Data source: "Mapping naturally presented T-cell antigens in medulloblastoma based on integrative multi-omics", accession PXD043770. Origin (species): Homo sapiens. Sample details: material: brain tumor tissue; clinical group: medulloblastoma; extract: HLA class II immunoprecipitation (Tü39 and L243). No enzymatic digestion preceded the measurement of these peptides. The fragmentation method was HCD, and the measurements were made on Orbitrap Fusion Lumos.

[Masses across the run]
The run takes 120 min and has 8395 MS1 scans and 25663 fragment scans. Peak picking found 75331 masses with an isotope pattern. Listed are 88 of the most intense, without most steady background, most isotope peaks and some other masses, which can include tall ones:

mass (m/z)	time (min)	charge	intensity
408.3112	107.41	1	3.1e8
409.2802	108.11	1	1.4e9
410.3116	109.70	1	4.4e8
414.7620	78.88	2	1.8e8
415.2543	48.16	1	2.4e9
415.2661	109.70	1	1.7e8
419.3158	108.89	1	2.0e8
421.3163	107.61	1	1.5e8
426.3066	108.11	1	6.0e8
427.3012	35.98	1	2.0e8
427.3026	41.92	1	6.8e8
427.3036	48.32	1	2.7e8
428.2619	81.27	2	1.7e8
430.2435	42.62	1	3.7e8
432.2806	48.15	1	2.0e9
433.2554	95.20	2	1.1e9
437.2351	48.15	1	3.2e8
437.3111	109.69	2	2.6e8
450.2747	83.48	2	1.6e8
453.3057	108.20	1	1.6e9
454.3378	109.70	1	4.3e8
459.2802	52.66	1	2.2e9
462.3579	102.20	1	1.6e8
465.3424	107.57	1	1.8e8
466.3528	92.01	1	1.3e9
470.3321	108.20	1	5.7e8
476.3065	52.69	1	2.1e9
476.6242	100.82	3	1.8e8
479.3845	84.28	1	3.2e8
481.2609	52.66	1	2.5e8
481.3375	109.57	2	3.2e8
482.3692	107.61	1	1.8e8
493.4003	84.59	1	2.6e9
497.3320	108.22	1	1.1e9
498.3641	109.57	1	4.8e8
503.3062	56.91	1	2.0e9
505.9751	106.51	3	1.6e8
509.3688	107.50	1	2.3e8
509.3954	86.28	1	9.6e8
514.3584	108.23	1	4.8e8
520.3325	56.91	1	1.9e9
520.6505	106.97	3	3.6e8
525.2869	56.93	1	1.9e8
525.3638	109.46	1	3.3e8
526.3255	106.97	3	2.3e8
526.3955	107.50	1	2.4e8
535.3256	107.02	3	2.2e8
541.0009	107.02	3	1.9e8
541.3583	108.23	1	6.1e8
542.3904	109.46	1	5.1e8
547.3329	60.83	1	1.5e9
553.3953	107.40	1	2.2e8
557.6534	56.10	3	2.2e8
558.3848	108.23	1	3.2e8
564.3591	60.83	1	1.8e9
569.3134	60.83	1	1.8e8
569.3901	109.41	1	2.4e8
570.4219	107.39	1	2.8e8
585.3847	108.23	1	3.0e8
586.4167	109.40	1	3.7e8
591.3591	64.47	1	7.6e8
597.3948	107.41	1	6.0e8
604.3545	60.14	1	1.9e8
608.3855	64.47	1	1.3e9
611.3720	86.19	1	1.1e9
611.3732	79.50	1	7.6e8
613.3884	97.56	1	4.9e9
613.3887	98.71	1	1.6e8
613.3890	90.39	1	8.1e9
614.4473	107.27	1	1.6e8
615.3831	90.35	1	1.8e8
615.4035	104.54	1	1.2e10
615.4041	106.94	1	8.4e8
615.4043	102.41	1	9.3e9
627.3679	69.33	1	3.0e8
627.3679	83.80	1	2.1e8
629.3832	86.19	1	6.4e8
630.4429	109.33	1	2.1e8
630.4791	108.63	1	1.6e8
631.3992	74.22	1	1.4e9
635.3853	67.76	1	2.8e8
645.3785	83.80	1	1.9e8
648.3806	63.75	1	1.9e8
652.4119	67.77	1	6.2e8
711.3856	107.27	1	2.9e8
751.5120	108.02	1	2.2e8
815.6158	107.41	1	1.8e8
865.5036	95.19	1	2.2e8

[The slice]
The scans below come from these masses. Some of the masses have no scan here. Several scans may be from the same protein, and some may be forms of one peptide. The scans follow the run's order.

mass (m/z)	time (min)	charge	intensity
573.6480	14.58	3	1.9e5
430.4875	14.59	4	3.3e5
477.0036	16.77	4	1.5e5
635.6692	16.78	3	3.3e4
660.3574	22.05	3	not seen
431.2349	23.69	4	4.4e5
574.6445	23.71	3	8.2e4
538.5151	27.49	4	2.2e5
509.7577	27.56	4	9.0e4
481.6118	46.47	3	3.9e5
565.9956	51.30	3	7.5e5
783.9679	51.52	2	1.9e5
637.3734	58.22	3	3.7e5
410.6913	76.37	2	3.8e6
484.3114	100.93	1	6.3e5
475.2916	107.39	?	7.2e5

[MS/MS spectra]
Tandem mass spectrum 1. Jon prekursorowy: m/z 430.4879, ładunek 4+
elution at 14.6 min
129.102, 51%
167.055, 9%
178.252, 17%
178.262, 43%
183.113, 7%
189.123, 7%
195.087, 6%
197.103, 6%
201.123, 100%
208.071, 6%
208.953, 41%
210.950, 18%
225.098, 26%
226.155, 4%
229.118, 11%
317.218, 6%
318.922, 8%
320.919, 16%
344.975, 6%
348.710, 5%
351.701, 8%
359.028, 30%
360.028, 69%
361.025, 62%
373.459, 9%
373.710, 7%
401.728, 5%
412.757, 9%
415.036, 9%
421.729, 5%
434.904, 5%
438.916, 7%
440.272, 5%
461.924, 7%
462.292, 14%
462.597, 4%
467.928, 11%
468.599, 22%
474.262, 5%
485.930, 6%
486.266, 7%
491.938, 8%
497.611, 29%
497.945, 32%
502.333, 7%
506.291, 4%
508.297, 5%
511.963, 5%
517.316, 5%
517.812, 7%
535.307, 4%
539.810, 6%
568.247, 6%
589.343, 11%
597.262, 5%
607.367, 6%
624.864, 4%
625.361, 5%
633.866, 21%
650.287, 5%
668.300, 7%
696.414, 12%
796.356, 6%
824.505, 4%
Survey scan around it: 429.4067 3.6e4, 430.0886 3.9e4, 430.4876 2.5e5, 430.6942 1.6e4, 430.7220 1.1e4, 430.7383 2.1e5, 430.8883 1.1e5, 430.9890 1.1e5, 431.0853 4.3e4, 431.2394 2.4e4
Best match: DLSHGSAQVKGHGKKVA
Probability: 99%
Protein: Hemoglobin subunit alpha (HBA1, P69905) (or a close relative)
Identified fragments:
y2 189.123
a2 201.123
b2 229.118
y3 317.218
y7^2 348.710
y14^4 351.701
y15^4 373.459
y15^4+i 373.710
y16^4 401.728
y8^2 412.757
y9^2 462.292
y14^3 468.599
y15^3 497.611
y15^3+i 497.945
y5 502.333
y10-NH3^2 517.812
y16^3 535.307
b6 597.262
y13-H2O^2 624.864
y13-H2O^2+i 625.361
y13^2 633.866
b7-H2O 650.287
b7 668.300
y7 696.414
b8 796.356
y8 824.505

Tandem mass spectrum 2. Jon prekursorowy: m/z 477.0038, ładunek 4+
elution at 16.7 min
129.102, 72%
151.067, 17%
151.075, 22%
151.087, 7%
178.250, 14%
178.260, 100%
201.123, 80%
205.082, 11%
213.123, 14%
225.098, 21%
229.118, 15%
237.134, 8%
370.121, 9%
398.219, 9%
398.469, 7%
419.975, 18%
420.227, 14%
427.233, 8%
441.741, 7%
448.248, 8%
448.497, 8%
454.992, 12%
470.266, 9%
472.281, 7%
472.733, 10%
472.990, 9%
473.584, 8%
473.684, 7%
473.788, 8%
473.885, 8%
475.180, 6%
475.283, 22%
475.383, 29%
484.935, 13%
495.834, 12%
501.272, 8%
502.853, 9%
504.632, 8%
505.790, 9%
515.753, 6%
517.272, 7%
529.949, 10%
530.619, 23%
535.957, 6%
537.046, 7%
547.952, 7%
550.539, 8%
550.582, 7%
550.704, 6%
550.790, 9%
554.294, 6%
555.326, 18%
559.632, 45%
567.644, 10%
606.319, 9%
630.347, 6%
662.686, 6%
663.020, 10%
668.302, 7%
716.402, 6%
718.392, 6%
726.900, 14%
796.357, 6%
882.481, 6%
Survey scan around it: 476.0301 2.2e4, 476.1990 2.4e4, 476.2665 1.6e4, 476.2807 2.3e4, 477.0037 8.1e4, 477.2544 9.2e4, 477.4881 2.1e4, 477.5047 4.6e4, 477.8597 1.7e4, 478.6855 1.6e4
Against scan 1, the neutral mass is about 186.06 Da heavier. Recurring here: that scan's b2, b7 and b8. Moved by the same mass, divided by the ion's charge: scan 1's y7 to 882.481 (y9 here), y7^2 to 441.741 (y9^2 here), y8^2 to 505.790 (y10^2 here), y9^2 to 555.326 (y11^2 here), y13^2 to 726.900 (y15^2 here).
Best match: DLSHGSAQVKGHGKKVADA
Probability: 90%
Protein: Hemoglobin subunit alpha (HBA1, P69905) (or a close relative)
Identified fragments:
a2 201.123
y2 205.082
b2 229.118
y16^4 398.219
y16^4+i 398.469
y17^4 419.975
y17^4+i 420.227
y9^2 441.741
y18^4 448.248
y18^4+i 448.497
y15^3 484.935
y10^2 505.790
y16^3 530.619
y11^2 555.326
y17^3 559.632
b17^3 567.644
b7 668.302
y15-NH3^2 718.392
y15^2 726.900
b8 796.357
y9 882.481

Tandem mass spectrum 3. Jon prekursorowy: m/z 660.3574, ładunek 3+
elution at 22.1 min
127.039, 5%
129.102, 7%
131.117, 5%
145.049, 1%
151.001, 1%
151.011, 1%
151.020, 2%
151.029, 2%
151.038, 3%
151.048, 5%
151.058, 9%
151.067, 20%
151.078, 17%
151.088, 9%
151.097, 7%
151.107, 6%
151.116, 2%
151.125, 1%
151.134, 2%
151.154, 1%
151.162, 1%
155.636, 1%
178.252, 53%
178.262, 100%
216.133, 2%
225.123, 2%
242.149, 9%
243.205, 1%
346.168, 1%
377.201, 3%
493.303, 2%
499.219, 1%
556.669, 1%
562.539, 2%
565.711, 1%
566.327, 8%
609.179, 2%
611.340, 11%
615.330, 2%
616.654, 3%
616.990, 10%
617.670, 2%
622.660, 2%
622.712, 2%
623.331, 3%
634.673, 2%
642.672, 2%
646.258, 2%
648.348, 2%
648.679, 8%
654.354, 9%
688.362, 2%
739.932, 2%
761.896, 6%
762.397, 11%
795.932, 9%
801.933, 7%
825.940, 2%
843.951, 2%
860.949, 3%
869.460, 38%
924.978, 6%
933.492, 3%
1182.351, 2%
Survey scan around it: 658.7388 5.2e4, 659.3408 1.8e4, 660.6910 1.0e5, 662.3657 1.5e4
Best match: IQSKFEDLNKRKDTKE
Probability: 90%
Protein: Guanine nucleotide-binding protein G(i) subunit alpha-2 (GNAI2, P04899)
Identified fragments:
b2-NH3 225.123
b2 242.149
y3 377.201
y9^2 566.327
y10-NH3^2 615.330
y15^3 622.660
p-H2O^3 654.354
y11^2 688.362
y12^2 761.896
y12^2+i 762.397
b13^2 801.933
y13^2 825.940
b14-NH3^2 843.951
y14-NH3^2 860.949
y14^2 869.460
y15-NH3^2 924.978
y15^2 933.492

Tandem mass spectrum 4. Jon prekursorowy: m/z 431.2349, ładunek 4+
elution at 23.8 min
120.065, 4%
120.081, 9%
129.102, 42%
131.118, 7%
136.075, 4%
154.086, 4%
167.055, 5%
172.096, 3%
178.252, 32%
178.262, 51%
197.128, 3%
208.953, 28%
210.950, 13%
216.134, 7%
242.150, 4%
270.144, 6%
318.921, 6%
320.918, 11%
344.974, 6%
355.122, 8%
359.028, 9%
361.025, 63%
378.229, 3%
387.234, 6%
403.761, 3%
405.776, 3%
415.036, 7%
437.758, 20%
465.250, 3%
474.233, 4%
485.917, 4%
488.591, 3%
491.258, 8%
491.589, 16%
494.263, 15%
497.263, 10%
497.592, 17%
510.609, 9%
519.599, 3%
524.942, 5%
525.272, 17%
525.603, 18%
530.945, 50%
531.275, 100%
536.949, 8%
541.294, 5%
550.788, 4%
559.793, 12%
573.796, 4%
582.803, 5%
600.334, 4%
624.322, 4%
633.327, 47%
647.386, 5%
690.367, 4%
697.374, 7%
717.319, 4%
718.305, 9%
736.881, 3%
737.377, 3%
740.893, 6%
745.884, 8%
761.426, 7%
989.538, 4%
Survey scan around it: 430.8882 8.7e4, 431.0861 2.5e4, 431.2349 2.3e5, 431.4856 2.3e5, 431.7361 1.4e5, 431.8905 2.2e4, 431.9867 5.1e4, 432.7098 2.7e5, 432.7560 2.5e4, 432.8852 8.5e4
Compared with scan 3, this peptide measures about 257.14 Da lighter. Recurring here: that scan's b2. Moved by the same mass, divided by the ion's charge: scan 3's y3 to 120.065 (y1 here), y9^2 to 437.758 (y7^2 here), y11^2 to 559.793 (y9^2 here), y12^2 to 633.327 (y10^2 here), y13^2 to 697.374 (y11^2 here).
Best match: IQSKFEDLNKRKDT
Probability: 99%
Protein: Guanine nucleotide-binding protein G(i) subunit alpha-2 (GNAI2, P04899)
Identified fragments:
y1 120.065
F immonium 120.081
b2 242.150
y7^2 437.758
y11^3 465.250
y12^3 494.263
y13^3 536.949
y9-H2O^2 550.788
y9^2 559.793
y10-H2O^2 624.322
y10^2 633.327
y5 647.386
y11^2 697.374
y12^2 740.893
y6 761.426
y8 989.538

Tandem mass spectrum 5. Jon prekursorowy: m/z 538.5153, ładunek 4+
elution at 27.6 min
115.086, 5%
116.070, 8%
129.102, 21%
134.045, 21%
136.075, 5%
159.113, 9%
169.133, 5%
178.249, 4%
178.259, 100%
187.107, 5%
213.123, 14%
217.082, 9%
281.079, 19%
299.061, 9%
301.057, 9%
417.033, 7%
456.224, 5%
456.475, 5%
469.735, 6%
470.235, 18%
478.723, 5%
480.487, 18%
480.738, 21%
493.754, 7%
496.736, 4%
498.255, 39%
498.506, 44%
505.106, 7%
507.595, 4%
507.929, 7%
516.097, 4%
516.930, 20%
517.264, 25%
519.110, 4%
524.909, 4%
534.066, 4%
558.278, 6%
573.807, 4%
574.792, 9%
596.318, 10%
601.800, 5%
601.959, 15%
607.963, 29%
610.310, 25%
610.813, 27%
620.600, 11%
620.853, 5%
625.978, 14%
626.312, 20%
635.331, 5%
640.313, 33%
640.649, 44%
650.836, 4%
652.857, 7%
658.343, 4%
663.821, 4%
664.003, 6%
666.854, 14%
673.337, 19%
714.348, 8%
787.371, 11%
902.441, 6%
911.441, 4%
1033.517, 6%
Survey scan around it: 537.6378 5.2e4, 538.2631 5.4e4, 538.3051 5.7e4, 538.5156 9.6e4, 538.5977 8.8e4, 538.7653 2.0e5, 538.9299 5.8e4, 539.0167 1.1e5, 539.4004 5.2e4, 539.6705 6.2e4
Best match: SPREPGYKAEGKYKDDPVD
Probability: 90%
Protein: Thyroid hormone receptor-associated protein 3 (THRAP3, Q9Y2W1)
Identified fragments:
y1 134.045
Y immonium 136.075
b4 470.235
b9^2 493.754
b10^2 558.278
b16^3 607.963
b17^3 640.313
b17^3+i 640.649
b12^2 650.836
b18^3 673.337
b7 787.371
b16-H2O^2 902.441
b16^2 911.441

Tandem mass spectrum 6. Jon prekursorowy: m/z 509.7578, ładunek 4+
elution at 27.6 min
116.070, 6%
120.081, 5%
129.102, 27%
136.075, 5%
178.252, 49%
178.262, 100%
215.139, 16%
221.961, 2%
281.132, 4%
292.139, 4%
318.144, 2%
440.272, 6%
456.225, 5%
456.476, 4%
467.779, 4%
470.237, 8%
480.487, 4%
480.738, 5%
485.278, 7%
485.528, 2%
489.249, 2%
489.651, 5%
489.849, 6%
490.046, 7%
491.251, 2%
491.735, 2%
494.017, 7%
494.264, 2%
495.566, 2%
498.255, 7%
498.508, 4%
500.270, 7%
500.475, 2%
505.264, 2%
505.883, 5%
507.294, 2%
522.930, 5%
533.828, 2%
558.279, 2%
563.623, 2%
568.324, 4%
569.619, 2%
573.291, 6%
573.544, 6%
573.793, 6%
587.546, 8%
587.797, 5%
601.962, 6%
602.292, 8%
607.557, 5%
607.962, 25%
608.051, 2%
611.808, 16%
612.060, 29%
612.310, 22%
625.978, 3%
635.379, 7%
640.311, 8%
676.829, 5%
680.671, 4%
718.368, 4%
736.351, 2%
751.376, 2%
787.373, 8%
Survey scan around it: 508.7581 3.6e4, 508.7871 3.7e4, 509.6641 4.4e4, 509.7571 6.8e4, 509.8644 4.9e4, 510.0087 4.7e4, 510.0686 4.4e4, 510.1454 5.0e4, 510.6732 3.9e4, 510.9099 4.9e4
Compared with scan 5, this peptide measures about 115.03 Da lighter. Shared peaks include scan 5's b4, b7, b10^2, b16^3 and b17^3.
Best match: SPREPGYKAEGKYKDDPV
Probability: 90%
Protein: Thyroid hormone receptor-associated protein 3 (THRAP3, Q9Y2W1)
Identified fragments:
Y immonium 136.075
y2 215.139
b4 470.237
y14^3 522.930
b10^2 558.279
b15^3 569.619
y5 573.291
b16^3 607.962
b17^3 640.311
y6 736.351
b7 787.373

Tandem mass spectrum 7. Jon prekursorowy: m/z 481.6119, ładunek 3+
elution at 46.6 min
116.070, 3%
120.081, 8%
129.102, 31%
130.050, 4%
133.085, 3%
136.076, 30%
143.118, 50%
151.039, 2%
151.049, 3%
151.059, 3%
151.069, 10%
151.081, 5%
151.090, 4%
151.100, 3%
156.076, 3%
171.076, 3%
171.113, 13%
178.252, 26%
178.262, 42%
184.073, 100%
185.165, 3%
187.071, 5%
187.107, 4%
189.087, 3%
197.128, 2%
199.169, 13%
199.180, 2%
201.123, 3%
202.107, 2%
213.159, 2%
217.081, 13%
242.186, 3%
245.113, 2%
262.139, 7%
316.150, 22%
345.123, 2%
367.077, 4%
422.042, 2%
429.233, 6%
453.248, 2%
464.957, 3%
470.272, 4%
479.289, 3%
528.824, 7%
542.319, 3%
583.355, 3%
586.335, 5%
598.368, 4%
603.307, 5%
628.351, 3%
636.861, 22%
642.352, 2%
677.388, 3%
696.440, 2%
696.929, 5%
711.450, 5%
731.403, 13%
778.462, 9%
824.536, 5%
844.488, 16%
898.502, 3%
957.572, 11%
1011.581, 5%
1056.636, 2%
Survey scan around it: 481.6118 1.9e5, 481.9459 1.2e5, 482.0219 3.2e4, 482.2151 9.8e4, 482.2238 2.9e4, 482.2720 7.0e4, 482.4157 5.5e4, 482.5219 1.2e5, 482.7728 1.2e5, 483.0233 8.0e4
Best match: AVTDVIIKNNLKD
Probability: 99%
Protein: Guanine nucleotide-binding protein G(i) subunit alpha-2 (GNAI2, P04899) (or a close relative)
Identified fragments:
a2 143.118
b2 171.113
y2-NH3 245.113
y2 262.139
internal-VTD 316.150
internal-TDVI 429.233
internal-IKNN 470.272
y8^2 479.289
y9^2 528.824
y10^2 586.335
y5 603.307
y11-NH3^2 628.351
y11^2 636.861
y12-H2O^2 677.388
y6 731.403
y7 844.488
y8 957.572
y9 1056.636

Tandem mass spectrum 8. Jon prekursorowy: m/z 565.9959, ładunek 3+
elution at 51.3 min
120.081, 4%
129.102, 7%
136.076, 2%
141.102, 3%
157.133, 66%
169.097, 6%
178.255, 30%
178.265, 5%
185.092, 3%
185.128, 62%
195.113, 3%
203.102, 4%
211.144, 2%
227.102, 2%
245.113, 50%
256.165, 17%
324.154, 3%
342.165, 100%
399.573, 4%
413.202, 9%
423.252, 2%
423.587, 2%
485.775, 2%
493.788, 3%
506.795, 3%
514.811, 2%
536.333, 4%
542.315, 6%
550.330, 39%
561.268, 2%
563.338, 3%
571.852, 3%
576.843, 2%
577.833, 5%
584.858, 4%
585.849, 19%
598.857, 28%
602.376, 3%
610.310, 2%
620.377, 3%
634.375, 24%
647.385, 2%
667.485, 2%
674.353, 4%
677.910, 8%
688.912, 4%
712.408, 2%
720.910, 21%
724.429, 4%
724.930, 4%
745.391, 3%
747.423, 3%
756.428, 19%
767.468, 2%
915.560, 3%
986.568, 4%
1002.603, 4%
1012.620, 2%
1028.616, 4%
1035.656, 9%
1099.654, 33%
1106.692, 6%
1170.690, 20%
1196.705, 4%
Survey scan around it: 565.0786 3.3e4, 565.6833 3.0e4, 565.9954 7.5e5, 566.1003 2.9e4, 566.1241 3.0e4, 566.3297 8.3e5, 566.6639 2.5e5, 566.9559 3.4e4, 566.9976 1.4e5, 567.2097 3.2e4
Best match: ALAPSTM(ox)KIKIIAPPE
Probability: 90%
Protein: Actin, cytoplasmic 2 (ACTG1, P63261) (or a close relative)
Identified fragments:
internal-AP-CO 141.102
a2 157.133
internal-AP 169.097
internal-PS 185.092
b2 185.128
internal-PP 195.113
y2-H2O 227.102
y2 245.113
b3 256.165
y3-H2O 324.154
y3 342.165
y4 413.202
y15^3 542.315
internal-PSTM(ox)K 561.268
b11-H2O^2 576.843
b11^2 585.849
internal-PSTM(ox)KI 674.353
b13^2 677.910
y13-CH4SO^2 688.912
y13^2 720.910
y14-CH4SO^2 724.429
y14-CH4SO^2+i 724.930
y14-H2O^2 747.423
y14^2 756.428
y7 767.468
b11-CH4SO 1106.692
b11 1170.690

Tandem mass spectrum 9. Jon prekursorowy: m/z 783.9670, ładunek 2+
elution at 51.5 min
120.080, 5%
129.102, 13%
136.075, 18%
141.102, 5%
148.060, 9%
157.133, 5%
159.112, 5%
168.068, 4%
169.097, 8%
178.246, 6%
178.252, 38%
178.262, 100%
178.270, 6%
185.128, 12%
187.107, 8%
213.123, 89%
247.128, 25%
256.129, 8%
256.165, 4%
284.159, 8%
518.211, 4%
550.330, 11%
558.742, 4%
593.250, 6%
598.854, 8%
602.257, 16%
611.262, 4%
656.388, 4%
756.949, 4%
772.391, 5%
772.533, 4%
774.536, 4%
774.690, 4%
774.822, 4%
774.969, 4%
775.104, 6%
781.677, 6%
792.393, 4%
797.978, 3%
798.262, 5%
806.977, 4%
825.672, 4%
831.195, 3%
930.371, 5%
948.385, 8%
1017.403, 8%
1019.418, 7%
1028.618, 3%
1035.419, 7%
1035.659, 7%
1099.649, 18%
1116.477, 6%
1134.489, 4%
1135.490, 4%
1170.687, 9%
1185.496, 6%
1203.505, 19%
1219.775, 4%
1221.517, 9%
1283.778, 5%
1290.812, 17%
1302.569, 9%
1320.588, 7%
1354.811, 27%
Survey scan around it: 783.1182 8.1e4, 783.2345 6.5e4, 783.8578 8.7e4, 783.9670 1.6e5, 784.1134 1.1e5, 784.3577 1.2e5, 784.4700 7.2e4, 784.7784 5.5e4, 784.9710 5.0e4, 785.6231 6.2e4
Compared with scan 8, this peptide measures about 129.05 Da lighter. The peaks in common include that scan's b2, b3 and b11. Shifted by that mass, divided by the ion's charge: that scan's y3 to 213.123 (y2 here), y4 to 284.159 (y3 here), y13^2 to 656.388 (y12^2 here).
Best match: ALAPSTM(ox)KIKIIAPP
Probability: 90%
Protein: Actin, cytoplasmic 2 (ACTG1, P63261) (or a close relative)
Identified fragments:
a2 157.133
b2 185.128
y2 213.123
internal-APS 256.129
b3 256.165
y3 284.159
y11-H2O^2 598.854
y12^2 656.388
p-H2O^2 774.969
b11 1170.687
b12-CH4SO 1219.775
b12 1283.778
b13-CH4SO 1290.812
b13 1354.811

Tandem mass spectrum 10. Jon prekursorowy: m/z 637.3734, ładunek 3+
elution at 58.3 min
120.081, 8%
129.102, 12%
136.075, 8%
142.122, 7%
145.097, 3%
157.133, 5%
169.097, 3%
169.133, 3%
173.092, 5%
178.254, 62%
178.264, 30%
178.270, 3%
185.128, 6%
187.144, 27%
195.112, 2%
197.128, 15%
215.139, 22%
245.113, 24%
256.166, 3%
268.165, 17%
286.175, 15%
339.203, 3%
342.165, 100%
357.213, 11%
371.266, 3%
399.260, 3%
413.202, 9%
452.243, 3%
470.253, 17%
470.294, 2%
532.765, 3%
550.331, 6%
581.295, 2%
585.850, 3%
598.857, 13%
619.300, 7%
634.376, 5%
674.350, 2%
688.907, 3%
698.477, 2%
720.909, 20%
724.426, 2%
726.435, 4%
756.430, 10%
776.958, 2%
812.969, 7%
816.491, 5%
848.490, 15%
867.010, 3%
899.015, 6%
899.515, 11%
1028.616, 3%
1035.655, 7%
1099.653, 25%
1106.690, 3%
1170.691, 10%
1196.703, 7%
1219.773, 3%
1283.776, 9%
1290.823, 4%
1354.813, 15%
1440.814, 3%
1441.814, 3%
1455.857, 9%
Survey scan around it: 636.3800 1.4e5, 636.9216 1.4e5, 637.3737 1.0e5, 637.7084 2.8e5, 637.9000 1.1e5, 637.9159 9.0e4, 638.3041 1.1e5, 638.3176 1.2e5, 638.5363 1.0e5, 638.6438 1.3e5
Against scan 8, this peptide measures about 214.13 Da heavier. Recurring here: that scan's y2, y3, y4, y13^2 and y14^2. Moved by the same mass: that scan's b2 to 399.260 (b4 here), b3 to 470.294 (b5 here).
Best match: ITALAPSTM(ox)KIKIIAPPE
Probability: 90%
Protein: Actin, cytoplasmic 2 (ACTG1, P63261) (or a close relative)
Identified fragments:
internal-TA-CO 145.097
internal-AL-CO 157.133
internal-AP 169.097
internal-TA 173.092
internal-AL 185.128
a2 187.144
internal-PP 195.112
b2-H2O 197.128
b2 215.139
y2 245.113
internal-ALA 256.166
b3-H2O 268.165
b3 286.175
y3 342.165
internal-TALA 357.213
a4 371.266
b4 399.260
y4 413.202
b5 470.294
internal-PSTM(ox)KI 674.350
y13-CH4SO^2 688.907
y13^2 720.909
y14-CH4SO^2 724.426
y14^2 756.430
y15^2 812.969
y16-CH4SO^2 816.491
y16^2 848.490
y17-CH4SO^2 867.010
y17^2 899.015
y17^2+i 899.515
y13 1440.814
y13+i 1441.814

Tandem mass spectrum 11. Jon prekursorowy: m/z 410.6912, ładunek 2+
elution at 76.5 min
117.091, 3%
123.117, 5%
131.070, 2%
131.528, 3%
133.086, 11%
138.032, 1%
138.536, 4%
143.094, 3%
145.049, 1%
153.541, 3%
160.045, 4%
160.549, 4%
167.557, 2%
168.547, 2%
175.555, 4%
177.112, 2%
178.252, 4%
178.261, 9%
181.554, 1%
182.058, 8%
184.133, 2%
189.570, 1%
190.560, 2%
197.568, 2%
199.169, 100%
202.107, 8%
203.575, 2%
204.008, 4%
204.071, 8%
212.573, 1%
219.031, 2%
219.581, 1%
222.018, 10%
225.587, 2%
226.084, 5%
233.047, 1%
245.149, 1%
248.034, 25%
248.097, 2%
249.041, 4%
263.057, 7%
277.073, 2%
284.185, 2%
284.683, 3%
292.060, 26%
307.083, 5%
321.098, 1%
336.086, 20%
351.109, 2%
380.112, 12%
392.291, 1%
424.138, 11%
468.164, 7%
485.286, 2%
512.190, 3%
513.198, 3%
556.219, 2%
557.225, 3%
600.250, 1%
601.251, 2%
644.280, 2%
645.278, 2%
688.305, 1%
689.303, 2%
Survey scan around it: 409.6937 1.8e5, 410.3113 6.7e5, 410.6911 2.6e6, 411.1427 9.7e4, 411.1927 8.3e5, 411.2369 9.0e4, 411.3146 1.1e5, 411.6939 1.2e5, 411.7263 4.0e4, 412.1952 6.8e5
Best match: unidentified

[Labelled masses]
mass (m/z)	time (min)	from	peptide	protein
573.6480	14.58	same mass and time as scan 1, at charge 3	DLSHGSAQVKGHGKKVA	HBA1 (or a close relative)
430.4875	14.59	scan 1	DLSHGSAQVKGHGKKVA	HBA1 (or a close relative)
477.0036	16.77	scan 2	DLSHGSAQVKGHGKKVADA	HBA1 (or a close relative)
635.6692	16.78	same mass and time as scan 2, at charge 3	DLSHGSAQVKGHGKKVADA	HBA1 (or a close relative)
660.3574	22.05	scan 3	IQSKFEDLNKRKDTKE	GNAI2
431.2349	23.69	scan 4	IQSKFEDLNKRKDT	GNAI2
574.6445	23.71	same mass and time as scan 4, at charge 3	IQSKFEDLNKRKDT	GNAI2
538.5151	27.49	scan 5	SPREPGYKAEGKYKDDPVD	THRAP3
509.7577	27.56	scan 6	SPREPGYKAEGKYKDDPV	THRAP3
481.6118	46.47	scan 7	AVTDVIIKNNLKD	GNAI2 (or a close relative)
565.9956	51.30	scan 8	ALAPSTM(ox)KIKIIAPPE	ACTG1 (or a close relative)
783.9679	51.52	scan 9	ALAPSTM(ox)KIKIIAPP	ACTG1 (or a close relative)
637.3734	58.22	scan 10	ITALAPSTM(ox)KIKIIAPPE	ACTG1 (or a close relative)
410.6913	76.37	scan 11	unknown	-
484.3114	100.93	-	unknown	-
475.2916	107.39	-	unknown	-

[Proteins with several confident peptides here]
- Scans 1 and 2: 2 peptides of Hemoglobin subunit alpha (HBA1, P69905). These scans cover residues 48-66 of its 142 residues.
- Scans 3, 4 and 7: 3 peptides of Guanine nucleotide-binding protein G(i) subunit alpha-2 (GNAI2, P04899). These scans cover residues 304-319 and 339-351 of its 355 residues. 1 of the peptides could also come from a close relative.
- Scans 5 and 6: 2 peptides of Thyroid hormone receptor-associated protein 3 (THRAP3, Q9Y2W1). These scans cover residues 698-716 of its 955 residues.
- Scans 8, 9 and 10: 3 peptides of Actin, cytoplasmic 2 (ACTG1, P63261). These scans cover residues 317-334 of its 375 residues. Each could also come from a close relative.